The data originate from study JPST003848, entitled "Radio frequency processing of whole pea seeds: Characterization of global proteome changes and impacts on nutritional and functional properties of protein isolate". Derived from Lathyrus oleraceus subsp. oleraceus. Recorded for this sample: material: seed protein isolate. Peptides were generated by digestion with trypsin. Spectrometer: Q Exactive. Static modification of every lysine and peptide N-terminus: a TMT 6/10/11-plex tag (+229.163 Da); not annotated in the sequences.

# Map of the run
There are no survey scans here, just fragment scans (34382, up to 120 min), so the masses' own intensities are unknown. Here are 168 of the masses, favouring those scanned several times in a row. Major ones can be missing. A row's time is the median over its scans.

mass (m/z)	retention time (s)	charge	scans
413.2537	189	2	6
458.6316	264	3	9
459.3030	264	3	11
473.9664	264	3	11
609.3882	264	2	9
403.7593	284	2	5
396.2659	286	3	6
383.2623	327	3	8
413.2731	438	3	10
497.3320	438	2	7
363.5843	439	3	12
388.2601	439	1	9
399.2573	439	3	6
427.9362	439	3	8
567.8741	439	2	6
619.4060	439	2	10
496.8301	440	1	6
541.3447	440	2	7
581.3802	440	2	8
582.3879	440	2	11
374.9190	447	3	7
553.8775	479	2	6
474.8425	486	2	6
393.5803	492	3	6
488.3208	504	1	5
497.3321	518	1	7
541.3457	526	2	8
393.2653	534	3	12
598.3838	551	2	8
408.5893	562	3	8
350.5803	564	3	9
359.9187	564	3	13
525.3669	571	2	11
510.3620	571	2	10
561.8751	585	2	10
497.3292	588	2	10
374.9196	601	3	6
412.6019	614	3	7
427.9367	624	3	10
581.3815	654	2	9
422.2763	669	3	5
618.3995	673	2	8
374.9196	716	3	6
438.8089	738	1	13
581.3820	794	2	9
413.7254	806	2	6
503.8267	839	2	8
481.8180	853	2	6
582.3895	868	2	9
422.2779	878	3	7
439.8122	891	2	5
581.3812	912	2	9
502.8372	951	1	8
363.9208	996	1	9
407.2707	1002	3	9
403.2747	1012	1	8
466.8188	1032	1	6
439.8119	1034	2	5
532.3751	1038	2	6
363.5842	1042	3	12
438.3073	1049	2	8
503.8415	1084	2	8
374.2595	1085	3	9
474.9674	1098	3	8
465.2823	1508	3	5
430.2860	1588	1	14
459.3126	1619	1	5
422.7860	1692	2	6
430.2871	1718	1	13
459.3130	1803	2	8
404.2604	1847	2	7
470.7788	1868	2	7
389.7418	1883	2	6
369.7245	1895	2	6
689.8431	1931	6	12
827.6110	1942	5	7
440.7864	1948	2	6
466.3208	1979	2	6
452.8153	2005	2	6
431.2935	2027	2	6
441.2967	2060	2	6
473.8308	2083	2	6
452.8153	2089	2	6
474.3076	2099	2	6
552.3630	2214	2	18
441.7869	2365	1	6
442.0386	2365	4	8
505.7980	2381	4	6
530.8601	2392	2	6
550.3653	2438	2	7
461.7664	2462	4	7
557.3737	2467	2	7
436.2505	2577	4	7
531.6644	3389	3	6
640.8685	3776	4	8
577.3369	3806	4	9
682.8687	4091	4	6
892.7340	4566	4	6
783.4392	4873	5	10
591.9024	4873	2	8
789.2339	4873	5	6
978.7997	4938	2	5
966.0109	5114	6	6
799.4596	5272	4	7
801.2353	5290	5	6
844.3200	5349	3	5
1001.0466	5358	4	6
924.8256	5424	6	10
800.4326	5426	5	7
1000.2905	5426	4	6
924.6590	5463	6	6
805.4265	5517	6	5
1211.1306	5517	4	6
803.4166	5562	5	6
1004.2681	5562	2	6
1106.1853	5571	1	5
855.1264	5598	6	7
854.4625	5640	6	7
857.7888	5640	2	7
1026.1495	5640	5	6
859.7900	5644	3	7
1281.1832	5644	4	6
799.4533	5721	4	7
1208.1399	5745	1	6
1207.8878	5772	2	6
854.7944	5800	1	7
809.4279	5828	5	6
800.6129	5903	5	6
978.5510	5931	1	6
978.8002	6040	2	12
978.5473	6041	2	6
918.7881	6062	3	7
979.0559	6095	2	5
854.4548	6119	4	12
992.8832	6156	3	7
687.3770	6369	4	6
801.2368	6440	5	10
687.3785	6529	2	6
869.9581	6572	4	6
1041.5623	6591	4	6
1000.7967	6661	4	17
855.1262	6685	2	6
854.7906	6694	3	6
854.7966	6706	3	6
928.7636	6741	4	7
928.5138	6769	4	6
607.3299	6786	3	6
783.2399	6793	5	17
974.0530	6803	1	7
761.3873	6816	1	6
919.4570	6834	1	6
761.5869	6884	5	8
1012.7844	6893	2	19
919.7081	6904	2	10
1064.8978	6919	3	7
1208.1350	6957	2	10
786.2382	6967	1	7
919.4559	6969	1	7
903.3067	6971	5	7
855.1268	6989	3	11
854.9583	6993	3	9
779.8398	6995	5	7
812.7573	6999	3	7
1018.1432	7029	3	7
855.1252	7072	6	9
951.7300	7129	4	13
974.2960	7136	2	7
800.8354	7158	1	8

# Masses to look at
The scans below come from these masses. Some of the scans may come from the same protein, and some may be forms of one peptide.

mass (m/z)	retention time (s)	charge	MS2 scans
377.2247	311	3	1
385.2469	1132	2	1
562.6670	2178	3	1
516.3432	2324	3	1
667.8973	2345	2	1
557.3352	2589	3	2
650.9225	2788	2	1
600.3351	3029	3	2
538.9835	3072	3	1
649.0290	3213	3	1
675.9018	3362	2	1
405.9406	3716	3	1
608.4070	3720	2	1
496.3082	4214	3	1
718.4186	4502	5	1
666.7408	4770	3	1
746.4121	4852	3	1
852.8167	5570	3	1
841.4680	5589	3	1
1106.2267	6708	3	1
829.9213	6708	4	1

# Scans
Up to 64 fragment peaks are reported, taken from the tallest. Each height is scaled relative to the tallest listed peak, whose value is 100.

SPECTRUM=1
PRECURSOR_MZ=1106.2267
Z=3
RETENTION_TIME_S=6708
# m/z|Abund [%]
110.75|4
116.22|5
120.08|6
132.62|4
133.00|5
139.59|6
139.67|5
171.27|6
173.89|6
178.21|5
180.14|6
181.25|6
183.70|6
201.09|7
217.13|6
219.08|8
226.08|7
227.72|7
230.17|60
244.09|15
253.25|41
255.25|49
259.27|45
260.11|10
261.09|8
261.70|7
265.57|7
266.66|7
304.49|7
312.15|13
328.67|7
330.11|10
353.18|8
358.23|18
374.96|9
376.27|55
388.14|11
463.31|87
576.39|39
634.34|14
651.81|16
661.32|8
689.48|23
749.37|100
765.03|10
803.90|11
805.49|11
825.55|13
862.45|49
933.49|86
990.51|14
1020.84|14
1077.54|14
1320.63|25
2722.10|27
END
Possible peptides:
#1 QFEDLAGSQDMESIVETMMQQLLSK (prob. 99%)
Fragment annotation:
b(4) 749.37
y(2) 463.31
b(6) 933.49
cleaved tag 230.17
y(1) 376.27
b(5) 862.45
y(3) 576.39
b(10) 1320.63
y(4) 689.48
b(1) 358.23
internal QD 244.09
b(8) 1077.54
b(3) 634.34
b(7) 990.51
internal GSQD 388.14
internal MQ 260.11
internal ME 261.09
imm. F 120.08

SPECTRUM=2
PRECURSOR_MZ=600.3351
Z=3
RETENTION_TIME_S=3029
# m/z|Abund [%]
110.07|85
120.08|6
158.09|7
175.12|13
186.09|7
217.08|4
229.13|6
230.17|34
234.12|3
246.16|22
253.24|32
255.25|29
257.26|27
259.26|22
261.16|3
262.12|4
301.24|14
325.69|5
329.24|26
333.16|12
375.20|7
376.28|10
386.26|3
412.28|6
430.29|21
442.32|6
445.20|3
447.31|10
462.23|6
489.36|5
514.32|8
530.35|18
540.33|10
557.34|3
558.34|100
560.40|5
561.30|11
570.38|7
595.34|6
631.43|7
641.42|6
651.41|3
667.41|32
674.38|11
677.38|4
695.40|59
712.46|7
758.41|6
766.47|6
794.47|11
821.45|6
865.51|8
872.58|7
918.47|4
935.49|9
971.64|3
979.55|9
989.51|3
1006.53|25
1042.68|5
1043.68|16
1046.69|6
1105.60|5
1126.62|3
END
Possible peptides:
#1 FAFYVEHAQTK (prob. 90%)
Fragment annotation:
imm. H 110.07
cleaved tag 230.17
y(1) 376.28
b(4) 758.41
imm. F 120.08
b(3) 595.34
Likely co-fragmented peptide: VTQHVANFLVSEAR (3+, m/z 600.67): y(1) 175.12, y(2) 246.16, y(3) 375.20, b(2) 430.29, y(4) 462.23, b(3) 558.34, y(5) 561.30, y(6) 674.38, b(4) 695.40, b(5) 794.47, y(7) 821.45, b(6) 865.51, y(8) 935.49, b(7) 979.55, y(9) 1006.53, y(10) 1105.60, b(8) 1126.62

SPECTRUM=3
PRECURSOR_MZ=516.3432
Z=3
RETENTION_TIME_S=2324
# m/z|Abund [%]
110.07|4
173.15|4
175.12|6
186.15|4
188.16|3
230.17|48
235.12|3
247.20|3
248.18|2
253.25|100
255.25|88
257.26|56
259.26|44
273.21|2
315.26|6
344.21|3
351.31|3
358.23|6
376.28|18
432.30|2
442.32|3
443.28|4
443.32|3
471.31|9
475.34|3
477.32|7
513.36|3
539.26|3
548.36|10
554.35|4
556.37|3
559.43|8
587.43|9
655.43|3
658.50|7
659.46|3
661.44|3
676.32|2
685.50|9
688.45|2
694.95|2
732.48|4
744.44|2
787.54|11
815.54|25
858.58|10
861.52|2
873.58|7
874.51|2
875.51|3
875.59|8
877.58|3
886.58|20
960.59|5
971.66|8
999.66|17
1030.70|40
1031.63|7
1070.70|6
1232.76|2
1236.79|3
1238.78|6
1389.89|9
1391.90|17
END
Possible peptides:
#1 KVEALATK (prob. 99%)
Fragment annotation:
cleaved tag 230.17
b(3) 815.54
b(4) 886.58
y(1) 376.28
b(5) 999.66
a(3) 787.54
a(4) 858.58
y(3) 548.36
b(1) 587.43
a(1) 559.43
a(5) 971.66
a(2) 658.50
y(2) 477.32
y(5)-NH3^2+ 358.23
b(6) 1070.70
y(7) 960.59
y(5) 732.48
y(4) 661.44
y(6) 861.52

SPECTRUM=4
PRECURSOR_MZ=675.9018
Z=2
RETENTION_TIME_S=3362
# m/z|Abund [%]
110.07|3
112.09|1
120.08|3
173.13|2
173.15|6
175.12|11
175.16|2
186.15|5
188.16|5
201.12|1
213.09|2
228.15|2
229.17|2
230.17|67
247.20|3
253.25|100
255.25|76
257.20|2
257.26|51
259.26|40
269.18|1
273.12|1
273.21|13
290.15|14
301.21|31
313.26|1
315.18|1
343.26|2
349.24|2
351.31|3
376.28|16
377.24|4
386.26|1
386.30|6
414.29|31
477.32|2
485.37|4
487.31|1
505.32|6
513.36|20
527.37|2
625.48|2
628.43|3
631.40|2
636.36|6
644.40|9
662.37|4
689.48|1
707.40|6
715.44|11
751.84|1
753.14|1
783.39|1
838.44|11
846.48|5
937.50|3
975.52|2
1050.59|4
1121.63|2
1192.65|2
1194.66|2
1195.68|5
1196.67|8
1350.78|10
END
Possible peptides:
#1 ALVMAMEK (prob. 99%)
Fragment annotation:
cleaved tag 230.17
b(2) 414.29
b(1) 301.21
b(3) 513.36
y(1) 376.28
a(1) 273.21
b(5) 715.44
y(5) 838.44
b(4) 644.40
a(2) 386.30
y(3) 636.36
y(2) 505.32
y(4) 707.40
b(6) 846.48
y(7) 1050.59
a(3) 485.37
y(6) 937.50
b(7) 975.52
y(2)-H2O 487.31

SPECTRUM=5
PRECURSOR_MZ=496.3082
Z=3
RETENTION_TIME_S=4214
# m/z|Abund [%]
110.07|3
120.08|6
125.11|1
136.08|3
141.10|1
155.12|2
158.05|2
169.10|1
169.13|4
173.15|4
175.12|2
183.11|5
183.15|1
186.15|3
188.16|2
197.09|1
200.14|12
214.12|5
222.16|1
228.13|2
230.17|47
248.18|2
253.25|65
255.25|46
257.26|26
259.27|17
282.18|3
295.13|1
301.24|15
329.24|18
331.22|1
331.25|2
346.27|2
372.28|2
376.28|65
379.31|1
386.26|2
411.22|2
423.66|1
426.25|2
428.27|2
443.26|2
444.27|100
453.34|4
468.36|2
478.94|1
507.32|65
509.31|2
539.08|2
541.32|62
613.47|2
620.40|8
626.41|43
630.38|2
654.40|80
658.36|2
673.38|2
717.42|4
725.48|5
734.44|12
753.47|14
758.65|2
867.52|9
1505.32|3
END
Possible peptides:
#1 VDPLVNLMK (prob. 99%)
Fragment annotation:
b(2) 444.27
b(4) 654.40
y(1) 376.28
y(2) 507.32
b(3) 541.32
cleaved tag 230.17
a(4) 626.41
b(1) 329.24
a(1) 301.24
b(5) 753.47
internal NL-CO 200.14
y(4) 734.44
b(6) 867.52
y(3) 620.40
a(5) 725.48
internal VN 214.12
y(4)-NH3 717.42
internal NL 228.13
b(2)-H2O 426.25

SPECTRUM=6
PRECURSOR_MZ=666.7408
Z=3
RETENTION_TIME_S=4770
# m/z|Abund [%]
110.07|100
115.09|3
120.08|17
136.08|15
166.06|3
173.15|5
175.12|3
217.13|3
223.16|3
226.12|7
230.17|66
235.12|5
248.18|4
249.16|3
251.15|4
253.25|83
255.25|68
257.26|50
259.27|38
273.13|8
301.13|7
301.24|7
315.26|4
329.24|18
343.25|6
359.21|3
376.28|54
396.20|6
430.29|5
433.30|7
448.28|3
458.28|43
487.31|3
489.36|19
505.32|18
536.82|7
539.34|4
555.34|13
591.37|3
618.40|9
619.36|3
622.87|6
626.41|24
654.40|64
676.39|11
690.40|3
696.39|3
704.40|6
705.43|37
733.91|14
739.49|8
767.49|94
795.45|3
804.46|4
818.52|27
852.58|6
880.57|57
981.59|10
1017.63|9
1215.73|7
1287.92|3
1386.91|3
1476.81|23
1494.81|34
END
Possible peptides:
#1 VEPVLLHYLSEIK (prob. 99%)
Fragment annotation:
imm. H 110.07
b(5) 767.49
cleaved tag 230.17
b(4) 654.40
b(6) 880.57
y(1) 376.28
b(2) 458.28
y(4) 705.43
y(5) 818.52
a(4) 626.41
y(2) 489.36
b(1) 329.24
imm. Y 136.08
b(3) 555.34
y(6) 981.59
y(3) 618.40
b(7) 1017.63
a(5) 739.49
internal HY-CO 273.13
internal HY 301.13
a(1) 301.24
a(6) 852.58
a(2) 430.29
internal LH 251.15
internal LH-CO 223.16

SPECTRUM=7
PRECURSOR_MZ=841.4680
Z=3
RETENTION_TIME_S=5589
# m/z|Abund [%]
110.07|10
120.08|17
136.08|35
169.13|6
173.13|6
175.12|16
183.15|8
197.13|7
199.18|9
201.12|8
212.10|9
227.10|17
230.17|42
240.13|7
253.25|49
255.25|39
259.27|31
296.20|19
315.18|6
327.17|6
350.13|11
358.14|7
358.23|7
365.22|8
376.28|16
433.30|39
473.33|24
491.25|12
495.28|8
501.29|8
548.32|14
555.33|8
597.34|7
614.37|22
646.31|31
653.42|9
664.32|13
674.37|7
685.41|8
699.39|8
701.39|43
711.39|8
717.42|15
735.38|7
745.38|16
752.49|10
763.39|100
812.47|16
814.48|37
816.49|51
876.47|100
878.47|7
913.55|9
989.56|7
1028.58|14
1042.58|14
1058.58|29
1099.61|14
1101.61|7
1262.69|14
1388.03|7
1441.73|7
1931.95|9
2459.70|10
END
Possible peptides:
#1 EM[Oxidation]ASVLLSALYADVISPTQIR (prob. 99%)
Fragment annotation:
b(5) 763.39
b(6) 876.47
y(6) 701.39
cleaved tag 230.17
y(7) 814.48
imm. Y 136.08
b(4)-H2O 646.31
b(8)-H2O 1058.58
y(5) 614.37
b(5)-H2O 745.38
y(1) 175.12
b(6)-CH4SO 812.47
y(9) 1028.58
y(11) 1262.69
y(10) 1099.61
b(4) 664.32
internal YAD 350.13
y(8) 913.55
b(5)-CH4SO 699.39
internal LS 201.12
y(5)-NH3 597.34
b(7) 989.56
internal PTQ 327.17
internal LS-CO 173.13

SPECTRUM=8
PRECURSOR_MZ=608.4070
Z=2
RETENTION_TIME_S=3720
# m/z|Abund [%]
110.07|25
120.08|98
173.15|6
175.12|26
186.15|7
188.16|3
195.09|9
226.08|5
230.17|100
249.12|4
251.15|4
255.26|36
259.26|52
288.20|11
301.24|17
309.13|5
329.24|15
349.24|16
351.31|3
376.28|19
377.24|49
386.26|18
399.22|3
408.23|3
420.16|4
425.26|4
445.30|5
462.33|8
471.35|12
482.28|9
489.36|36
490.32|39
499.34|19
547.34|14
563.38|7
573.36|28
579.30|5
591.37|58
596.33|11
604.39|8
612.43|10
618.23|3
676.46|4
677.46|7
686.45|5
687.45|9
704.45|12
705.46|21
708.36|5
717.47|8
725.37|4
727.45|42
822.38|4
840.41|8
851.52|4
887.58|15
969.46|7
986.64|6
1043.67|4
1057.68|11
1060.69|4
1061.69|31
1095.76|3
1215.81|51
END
Possible peptides:
#1 VGLLDIK (prob. 99%)
Fragment annotation:
cleaved tag 230.17
precursor 1215.81
b(5) 727.45
y(2) 489.36
y(1) 376.28
b(3) 499.34
b(2) 386.26
a(1) 301.24
y(6) 887.58
b(1) 329.24
a(3) 471.35
b(4) 612.43
y(3) 604.39
y(4) 717.47
internal GLLD 399.22
Likely co-fragmented peptide: FLTLFENENGHIR (3+, m/z 607.00): y(1) 175.12, y(2) 288.20, y(3) 425.26, y(4) 482.28, b(2) 490.32, b(3) 591.37, y(5) 596.33, b(4) 704.45, y(6) 725.37, b(5) 851.52

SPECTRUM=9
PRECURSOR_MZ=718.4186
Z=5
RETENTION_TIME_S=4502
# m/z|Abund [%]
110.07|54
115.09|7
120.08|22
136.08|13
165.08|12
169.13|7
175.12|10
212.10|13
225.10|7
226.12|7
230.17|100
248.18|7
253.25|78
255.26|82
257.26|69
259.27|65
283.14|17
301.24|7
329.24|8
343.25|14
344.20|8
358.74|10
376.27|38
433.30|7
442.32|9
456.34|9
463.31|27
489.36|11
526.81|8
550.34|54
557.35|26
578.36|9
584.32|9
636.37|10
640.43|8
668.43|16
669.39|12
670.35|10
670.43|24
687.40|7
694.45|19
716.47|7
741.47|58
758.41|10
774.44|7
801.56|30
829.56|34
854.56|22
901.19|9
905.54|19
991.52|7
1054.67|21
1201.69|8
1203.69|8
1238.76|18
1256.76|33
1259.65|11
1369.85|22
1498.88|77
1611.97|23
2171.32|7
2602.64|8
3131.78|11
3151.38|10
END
Possible peptides:
#1 EKIPQTTLELVLDKEFELSHSSK (prob. 99%)
Fragment annotation:
cleaved tag 230.17
b(9) 1498.88
imm. H 110.07
y(3) 550.34
y(1) 376.27
b(3) 829.56
b(7) 1256.76
a(3) 801.56
y(2) 463.31
b(10) 1611.97
b(8) 1369.85
imm. F 120.08
b(5) 1054.67
b(7)-H2O 1238.76
y(4)-H2O 669.39
b(2)^2+ 358.74
b(17)^3+ 901.19
b(6)^2+ 578.36
y(4)^2+ 344.20
b(2) 716.47
y(5) 774.44
y(4) 687.40

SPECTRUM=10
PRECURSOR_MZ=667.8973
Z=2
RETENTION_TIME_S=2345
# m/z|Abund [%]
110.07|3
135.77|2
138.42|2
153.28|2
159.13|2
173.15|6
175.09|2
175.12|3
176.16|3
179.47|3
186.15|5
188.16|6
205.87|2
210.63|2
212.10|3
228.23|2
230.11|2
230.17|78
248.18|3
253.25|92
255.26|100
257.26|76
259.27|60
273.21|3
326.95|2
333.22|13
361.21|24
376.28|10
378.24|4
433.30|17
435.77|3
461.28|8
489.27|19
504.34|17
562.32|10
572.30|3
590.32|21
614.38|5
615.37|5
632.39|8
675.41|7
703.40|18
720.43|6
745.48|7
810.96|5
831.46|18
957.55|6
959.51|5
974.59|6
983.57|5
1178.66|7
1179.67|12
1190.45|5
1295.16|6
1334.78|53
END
Possible peptides:
#1 MQTLQAGK (prob. 99%)
Fragment annotation:
cleaved tag 230.17
precursor 1334.78
b(1) 361.21
b(3) 590.32
b(2) 489.27
b(4) 703.40
b(5) 831.46
y(2) 433.30
y(3) 504.34
a(1) 333.22
a(3) 562.32
y(1) 376.28
y(4) 632.39
a(2) 461.28
a(4) 675.41
y(5) 745.48
y(7)-NH3 957.55
y(7) 974.59
y(4)-NH3 615.37
y(4)-H2O 614.38
b(7) 959.51
b(3)-H2O 572.30

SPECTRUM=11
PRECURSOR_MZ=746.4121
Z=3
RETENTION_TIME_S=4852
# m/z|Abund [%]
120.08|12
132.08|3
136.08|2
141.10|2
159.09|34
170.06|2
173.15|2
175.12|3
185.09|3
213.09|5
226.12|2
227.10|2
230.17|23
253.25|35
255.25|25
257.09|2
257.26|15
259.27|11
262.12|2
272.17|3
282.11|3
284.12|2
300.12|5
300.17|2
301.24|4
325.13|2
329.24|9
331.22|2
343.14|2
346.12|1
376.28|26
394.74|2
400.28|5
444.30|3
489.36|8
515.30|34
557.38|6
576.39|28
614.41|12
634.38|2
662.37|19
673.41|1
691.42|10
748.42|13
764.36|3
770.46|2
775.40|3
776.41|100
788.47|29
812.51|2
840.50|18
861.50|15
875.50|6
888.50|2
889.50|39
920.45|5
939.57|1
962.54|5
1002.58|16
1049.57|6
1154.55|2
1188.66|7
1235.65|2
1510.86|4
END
Possible peptides:
#1 VADFNIIWSSSPDSLK (prob. 99%)
Fragment annotation:
b(5) 776.41
b(6) 889.50
b(3) 515.30
imm. W 159.09
y(5) 788.47
y(3) 576.39
y(1) 376.28
cleaved tag 230.17
b(4) 662.37
b(7) 1002.58
a(6) 861.50
a(5) 748.42
imm. F 120.08
y(4) 691.42
b(1) 329.24
y(2) 489.36
b(8) 1188.66
y(8) 1049.57
y(6) 875.50
y(7) 962.54
b(2) 400.28
internal PD 213.09
internal SPD 300.12
a(1) 301.24
internal SP 185.09
internal SPD-H2O 282.11
y(5)-H2O 770.46
internal IW 300.17
y(9) 1235.65
a(4) 634.38
y(5)^2+ 394.74
internal FN 262.12
y(4)-H2O 673.41

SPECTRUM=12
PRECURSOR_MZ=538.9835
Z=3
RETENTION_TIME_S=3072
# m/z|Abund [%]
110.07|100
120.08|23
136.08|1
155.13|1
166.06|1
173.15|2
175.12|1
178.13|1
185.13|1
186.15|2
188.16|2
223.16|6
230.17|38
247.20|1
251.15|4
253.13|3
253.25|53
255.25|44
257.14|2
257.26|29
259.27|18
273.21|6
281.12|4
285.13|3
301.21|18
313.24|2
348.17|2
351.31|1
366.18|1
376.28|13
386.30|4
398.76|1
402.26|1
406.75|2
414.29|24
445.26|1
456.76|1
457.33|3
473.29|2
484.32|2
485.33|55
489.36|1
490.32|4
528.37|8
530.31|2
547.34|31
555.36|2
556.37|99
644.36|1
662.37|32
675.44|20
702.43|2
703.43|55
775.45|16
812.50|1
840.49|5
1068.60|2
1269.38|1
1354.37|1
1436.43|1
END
Possible peptides:
#1 ALAAFHLDGNK (prob. 99%)
Fragment annotation:
imm. H 110.07
b(4) 556.37
b(3) 485.33
b(5) 703.43
cleaved tag 230.17
y(4) 662.37
y(3) 547.34
b(2) 414.29
imm. F 120.08
a(5) 675.44
b(1) 301.21
y(5) 775.45
y(1) 376.28
a(4) 528.37
internal HL-CO 223.16
a(1) 273.21
b(6) 840.49
internal HL 251.15
a(2) 386.30
y(2) 490.32
a(3) 457.33
internal FH 285.13
internal FH-CO 257.14
b(8) 1068.60
y(2)-NH3 473.29
y(3)-NH3 530.31
a(6) 812.50
y(6)^2+ 456.76
internal HLD 366.18
y(4)-H2O 644.36
internal LA 185.13

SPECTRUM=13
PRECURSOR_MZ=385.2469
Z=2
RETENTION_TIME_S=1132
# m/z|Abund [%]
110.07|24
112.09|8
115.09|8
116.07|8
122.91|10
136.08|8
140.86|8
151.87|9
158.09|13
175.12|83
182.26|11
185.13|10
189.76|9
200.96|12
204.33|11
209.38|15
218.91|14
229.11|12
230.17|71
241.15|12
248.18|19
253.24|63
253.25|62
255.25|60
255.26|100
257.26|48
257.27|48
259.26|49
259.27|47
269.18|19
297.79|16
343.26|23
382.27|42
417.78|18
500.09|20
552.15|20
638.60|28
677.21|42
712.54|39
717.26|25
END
Possible peptides: no peptide assigned

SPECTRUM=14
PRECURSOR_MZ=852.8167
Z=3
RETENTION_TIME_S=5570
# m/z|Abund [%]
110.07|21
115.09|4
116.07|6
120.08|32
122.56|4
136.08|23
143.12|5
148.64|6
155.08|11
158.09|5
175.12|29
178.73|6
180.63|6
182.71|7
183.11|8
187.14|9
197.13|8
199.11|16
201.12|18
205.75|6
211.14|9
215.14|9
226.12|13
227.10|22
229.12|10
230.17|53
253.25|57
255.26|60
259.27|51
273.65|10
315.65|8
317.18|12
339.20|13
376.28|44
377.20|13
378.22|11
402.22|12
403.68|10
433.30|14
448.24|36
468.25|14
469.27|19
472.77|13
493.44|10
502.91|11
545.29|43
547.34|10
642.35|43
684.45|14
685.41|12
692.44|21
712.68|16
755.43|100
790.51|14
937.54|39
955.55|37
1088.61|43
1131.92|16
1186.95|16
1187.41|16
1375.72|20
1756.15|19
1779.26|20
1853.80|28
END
Possible peptides:
#1 M[Oxidation]APPLVTLLSAEPEIQYVALR (prob. 90%)
Fragment annotation:
b(5) 755.43
cleaved tag 230.17
b(3) 545.29
b(4) 642.35
y(9) 1088.61
b(7)-H2O 937.54
b(7) 955.55
b(2) 448.24
y(1) 175.12
imm. Y 136.08
y(12) 1375.72
b(6)-CH4SO 790.51
internal PEIQ 468.25
b(1) 377.20
y(1)-NH3 158.09

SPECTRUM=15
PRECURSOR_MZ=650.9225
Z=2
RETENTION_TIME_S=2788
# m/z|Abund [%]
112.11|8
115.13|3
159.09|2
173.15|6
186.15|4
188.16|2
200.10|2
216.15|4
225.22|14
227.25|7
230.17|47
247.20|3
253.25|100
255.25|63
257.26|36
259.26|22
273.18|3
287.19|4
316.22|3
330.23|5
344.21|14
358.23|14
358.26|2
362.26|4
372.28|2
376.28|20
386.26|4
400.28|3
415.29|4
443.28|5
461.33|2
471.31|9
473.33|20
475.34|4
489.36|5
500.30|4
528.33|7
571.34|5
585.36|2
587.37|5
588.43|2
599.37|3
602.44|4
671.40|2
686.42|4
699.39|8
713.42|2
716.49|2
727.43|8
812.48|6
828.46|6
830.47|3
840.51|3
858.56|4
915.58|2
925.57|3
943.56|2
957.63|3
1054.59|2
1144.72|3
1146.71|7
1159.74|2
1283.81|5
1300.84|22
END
Possible peptides:
#1 NVGAQLIK (prob. 99%)
Fragment annotation:
cleaved tag 230.17
y(1) 376.28
b(1) 344.21
b(5) 699.39
b(6) 812.48
b(2) 443.28
b(4) 571.34
y(2) 489.36
b(3) 500.30
y(6) 858.56
a(2) 415.29
y(3) 602.44
a(1) 316.22
y(7) 957.63
b(7) 925.57
a(5) 671.40
y(1)-H2O 358.26

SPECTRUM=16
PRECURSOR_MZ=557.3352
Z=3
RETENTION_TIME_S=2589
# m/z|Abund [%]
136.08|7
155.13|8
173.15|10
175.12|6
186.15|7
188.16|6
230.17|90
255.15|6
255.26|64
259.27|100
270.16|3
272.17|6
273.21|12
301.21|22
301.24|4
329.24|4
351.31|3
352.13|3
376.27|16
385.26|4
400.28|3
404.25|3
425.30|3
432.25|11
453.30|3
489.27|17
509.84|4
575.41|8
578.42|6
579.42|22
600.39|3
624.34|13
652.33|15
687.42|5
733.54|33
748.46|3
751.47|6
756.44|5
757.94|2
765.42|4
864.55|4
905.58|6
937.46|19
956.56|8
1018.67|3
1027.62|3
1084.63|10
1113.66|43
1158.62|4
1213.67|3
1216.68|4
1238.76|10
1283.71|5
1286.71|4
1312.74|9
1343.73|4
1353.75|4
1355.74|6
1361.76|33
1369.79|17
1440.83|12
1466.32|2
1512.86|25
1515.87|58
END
Possible peptides:
#1 AMGYLGDKK (prob. 99%)
Fragment annotation:
cleaved tag 230.17
y(2) 733.54
b(1) 301.21
b(7) 937.46
b(3) 489.27
y(8) 1369.79
y(1) 376.27
b(4) 652.33
a(4) 624.34
a(1) 273.21
b(2) 432.25
y(7) 1238.76
imm. Y 136.08
y(4) 905.58
b(5) 765.42
y(5)^2+ 509.84
y(4)^2+ 453.30
a(2) 404.25
internal MGY 352.13
y(5) 1018.67

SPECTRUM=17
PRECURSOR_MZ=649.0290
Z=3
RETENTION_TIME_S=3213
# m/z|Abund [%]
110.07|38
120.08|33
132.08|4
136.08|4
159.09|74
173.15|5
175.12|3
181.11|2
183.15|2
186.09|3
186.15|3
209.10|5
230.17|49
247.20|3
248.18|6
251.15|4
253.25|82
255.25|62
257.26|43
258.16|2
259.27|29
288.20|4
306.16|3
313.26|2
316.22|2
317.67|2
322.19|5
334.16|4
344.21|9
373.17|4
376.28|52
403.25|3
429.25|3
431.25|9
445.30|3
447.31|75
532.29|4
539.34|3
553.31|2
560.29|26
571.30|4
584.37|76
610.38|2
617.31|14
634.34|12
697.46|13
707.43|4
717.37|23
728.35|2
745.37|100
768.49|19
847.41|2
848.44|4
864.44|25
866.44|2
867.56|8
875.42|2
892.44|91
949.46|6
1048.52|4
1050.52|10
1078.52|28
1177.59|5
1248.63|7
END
Possible peptides:
#1 NSEGQFWVALHAK (prob. 99%)
Fragment annotation:
b(5) 745.37
b(6) 892.44
y(3) 584.37
y(2) 447.31
imm. W 159.09
y(1) 376.28
cleaved tag 230.17
imm. H 110.07
imm. F 120.08
b(7) 1078.52
b(3) 560.29
a(6) 864.44
a(5) 717.37
y(5) 768.49
b(4) 617.31
y(4) 697.46
a(7) 1050.52
b(1) 344.21
b(2) 431.25
y(6) 867.56
b(9) 1248.63
internal ALH 322.19
b(8) 1177.59
internal HA 209.10
internal LH 251.15
internal FW 334.16
a(3) 532.29
internal FW-CO 306.16
internal GQ 186.09
a(2) 403.25
internal HA-CO 181.11
a(1) 316.22
b(5)-NH3 728.35

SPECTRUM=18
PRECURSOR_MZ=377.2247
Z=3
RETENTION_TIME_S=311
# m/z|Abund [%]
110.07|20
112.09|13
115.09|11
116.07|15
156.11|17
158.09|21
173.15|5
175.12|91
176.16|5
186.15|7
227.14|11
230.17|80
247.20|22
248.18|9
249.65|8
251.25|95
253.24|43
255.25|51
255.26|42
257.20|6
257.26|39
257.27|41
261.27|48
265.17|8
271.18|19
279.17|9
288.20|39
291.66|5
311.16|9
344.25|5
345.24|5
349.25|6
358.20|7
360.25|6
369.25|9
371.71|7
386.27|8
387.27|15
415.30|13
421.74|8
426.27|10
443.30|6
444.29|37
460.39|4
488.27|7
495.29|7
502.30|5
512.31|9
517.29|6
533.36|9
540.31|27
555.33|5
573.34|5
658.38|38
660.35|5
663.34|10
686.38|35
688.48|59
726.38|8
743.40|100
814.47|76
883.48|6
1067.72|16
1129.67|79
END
Possible peptides:
#1 RGNEGVIR (prob. 99%)
Fragment annotation:
b(5) 743.40
y(1) 175.12
cleaved tag 230.17
precursor 1129.67
y(2) 288.20
a(4) 658.38
y(4) 444.29
b(4) 686.38
b(3)-NH3 540.31
y(1)-NH3 158.09
y(2)-NH3 271.18
y(3) 387.27
imm. R-NH3 112.09
a(2) 415.30
b(2)-NH3 426.27
b(3)^2+ 279.17
b(6)^2+ 421.74
b(5)-NH3 726.38
b(1) 386.27
b(2) 443.30
y(5) 573.34
y(5)-H2O 555.33

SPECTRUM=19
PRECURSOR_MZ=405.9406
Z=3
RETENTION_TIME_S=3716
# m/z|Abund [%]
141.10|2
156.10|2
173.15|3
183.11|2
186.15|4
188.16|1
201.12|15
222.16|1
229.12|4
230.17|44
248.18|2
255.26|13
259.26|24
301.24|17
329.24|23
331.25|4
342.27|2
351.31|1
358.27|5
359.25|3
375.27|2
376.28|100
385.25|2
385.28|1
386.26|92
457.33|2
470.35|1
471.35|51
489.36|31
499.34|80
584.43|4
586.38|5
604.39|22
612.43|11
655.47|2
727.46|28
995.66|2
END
Same neutral mass as scan 8, at another charge and at about the same time. Recurring here: that scan's b(1), b(2), b(3), b(4), b(5), y(1), y(2) and y(3).
Possible peptides:
#1 VGLLDIK (prob. 99%)
Fragment annotation:
y(1) 376.28
b(2) 386.26
b(3) 499.34
a(3) 471.35
cleaved tag 230.17
y(2) 489.36
b(5) 727.46
b(1) 329.24
y(3) 604.39
a(1) 301.24
internal LD-CO 201.12
b(4) 612.43
y(3)-H2O 586.38
a(2) 358.27
a(4) 584.43
internal LD 229.12
y(1)-NH3 359.25

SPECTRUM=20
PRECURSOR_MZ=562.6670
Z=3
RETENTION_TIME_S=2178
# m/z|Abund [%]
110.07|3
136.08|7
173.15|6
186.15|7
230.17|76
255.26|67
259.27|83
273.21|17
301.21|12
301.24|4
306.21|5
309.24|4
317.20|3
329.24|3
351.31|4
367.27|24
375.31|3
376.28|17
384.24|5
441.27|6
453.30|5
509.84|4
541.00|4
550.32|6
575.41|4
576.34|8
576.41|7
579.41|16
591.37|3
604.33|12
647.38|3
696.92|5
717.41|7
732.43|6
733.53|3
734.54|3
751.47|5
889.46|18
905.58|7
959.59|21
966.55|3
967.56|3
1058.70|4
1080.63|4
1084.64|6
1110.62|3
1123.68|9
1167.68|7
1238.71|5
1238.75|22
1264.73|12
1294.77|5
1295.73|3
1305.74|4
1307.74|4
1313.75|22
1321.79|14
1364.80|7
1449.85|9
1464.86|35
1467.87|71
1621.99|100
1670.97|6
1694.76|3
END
Compared with scan 16, this peptide measures about 16.00 Da heavier. Shared peaks include that scan's b(1), y(1), y(2), y(4), y(4)^2+, y(5)^2+ and y(7).
Possible peptides:
#1 AM[Oxidation]GYLGDKK (prob. 90%)
Fragment annotation:
cleaved tag 230.17
y(2)^2+ 367.27
y(7) 1238.75
b(7)-CH4SO 889.46
y(1) 376.28
a(1) 273.21
y(8)-CH4SO 1321.79
b(1) 301.21
b(4)-CH4SO 604.33
b(5)-CH4SO 717.41
y(4) 905.58
imm. Y 136.08
b(3)-CH4SO 441.27
b(2)-CH4SO 384.24
y(4)^2+ 453.30
y(5)^2+ 509.84
y(6)^2+ 591.37
y(2) 733.53

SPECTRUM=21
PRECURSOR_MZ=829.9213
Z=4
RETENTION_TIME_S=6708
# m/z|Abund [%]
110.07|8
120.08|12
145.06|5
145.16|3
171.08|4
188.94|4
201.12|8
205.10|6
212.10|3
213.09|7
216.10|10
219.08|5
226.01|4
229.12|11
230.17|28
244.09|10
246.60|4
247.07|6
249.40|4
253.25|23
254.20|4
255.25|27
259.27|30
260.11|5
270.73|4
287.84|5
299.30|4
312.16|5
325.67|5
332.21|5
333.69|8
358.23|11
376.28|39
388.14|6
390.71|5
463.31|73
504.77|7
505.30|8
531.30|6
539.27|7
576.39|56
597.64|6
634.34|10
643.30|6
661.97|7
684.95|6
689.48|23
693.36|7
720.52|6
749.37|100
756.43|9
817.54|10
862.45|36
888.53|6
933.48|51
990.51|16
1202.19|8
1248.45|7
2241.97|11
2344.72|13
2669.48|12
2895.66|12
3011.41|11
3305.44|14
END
Same neutral mass as scan 1, at another charge and at about the same time. Recurring here: that scan's b(4), b(5), b(6), b(7), y(1), y(2), y(3) and y(4).
Possible peptides:
#1 QFEDLAGSQDMESIVETMMQQLLSK (prob. 99%)
Fragment annotation:
b(4) 749.37
y(2) 463.31
y(3) 576.39
b(6) 933.48
y(1) 376.28
b(5) 862.45
cleaved tag 230.17
y(4) 689.48
b(7) 990.51
imm. F 120.08
b(1) 358.23
internal DL 229.12
internal SQ 216.10
y(5) 817.54
b(3) 634.34
internal QD 244.09
internal SI 201.12
b(2) 505.30
internal GSQD 388.14
internal DM 247.07
internal DM-CO 219.08
internal MQ 260.11
internal GS 145.06

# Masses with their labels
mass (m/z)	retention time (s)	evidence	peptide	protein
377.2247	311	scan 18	RGNEGVIR	Late embryogenesis abundant protein ECP63-like domain-containing protein (A0A9D5A5D8)
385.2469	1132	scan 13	unlabelled	-
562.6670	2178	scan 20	AM[Oxidation]GYLGDKK	Late embryogenesis abundant protein ECP63-like domain-containing protein (A0A9D5A5D8)
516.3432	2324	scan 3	KVEALATK	Serine hydroxymethyltransferase (A0A9D5H0J0)
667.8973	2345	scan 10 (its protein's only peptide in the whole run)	MQTLQAGK	Prefoldin subunit 6 (A0A9D4YFF0) (rests on one peptide)
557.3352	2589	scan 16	AMGYLGDKK	Late embryogenesis abundant protein ECP63-like domain-containing protein (A0A9D5A5D8)
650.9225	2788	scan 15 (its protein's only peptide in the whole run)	NVGAQLIK	Chaperonin CPN60-like 2, mitochondrial (A0A9D5AXS5) (rests on one peptide)
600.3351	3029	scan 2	FAFYVEHAQTK	Peptide chain release factor 1 (A0A9D5AQ11)
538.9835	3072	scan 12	ALAAFHLDGNK	Serine hydroxymethyltransferase (A0A9D5H0J0)
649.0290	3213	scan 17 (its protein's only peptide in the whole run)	NSEGQFWVALHAK	Protein STRICTOSIDINE SYNTHASE-LIKE 10 (A0A9D4XUP5) (rests on one peptide)
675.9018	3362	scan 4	ALVMAMEK	Peptide chain release factor 1 (A0A9D5AQ11)
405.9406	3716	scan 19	VGLLDIK	Late embryogenesis abundant protein ECP63-like domain-containing protein (A0A9D5A5D8)
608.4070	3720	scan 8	VGLLDIK	Late embryogenesis abundant protein ECP63-like domain-containing protein (A0A9D5A5D8)
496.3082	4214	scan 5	VDPLVNLMK	26S proteasome regulatory subunit 8 A (A0A9D4ZXA7)
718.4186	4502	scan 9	EKIPQTTLELVLDKEFELSHSSK	C2H2-type domain-containing protein (A0A9D4X1F1)
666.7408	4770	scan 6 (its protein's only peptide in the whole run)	VEPVLLHYLSEIK	Uncharacterized protein (A0A9D4VXT3) (rests on one peptide)
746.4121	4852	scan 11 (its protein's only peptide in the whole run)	VADFNIIWSSSPDSLK	Peptidase S9 prolyl oligopeptidase catalytic domain-containing protein (A0A9D4WX24) (rests on one peptide)
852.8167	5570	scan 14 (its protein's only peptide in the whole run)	M[Oxidation]APPLVTLLSAEPEIQYVALR	Beta-adaptin-like protein (A0A9D4VQP4) (rests on one peptide)
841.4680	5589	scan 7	EM[Oxidation]ASVLLSALYADVISPTQIR	Peptide chain release factor 1 (A0A9D5AQ11)
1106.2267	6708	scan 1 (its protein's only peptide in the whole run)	QFEDLAGSQDMESIVETMMQQLLSK	Uncharacterized protein (A0A9D5ASS7) (rests on one peptide)
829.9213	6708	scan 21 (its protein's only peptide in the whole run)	QFEDLAGSQDMESIVETMMQQLLSK	Uncharacterized protein (A0A9D5ASS7) (rests on one peptide)

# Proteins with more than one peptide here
- Scans 2, 4 and 7: 3 peptides of Peptide chain release factor 1 (KIW84_041984, A0A9D5AQ11). These scans cover residues 178-198, 626-633 and 681-691 of its 705 residues.
- Scans 3 and 12: 2 peptides of Serine hydroxymethyltransferase (KIW84_015154, A0A9D5H0J0). These scans cover residues 146-156 and 505-512 of its 518 residues.
- Scans 8, 16, 18, 19 and 20: 3 peptides of Late embryogenesis abundant protein ECP63-like domain-containing protein (KIW84_062107, A0A9D5A5D8). These scans cover residues 244-252, 320-327 and 365-371 of its 373 residues.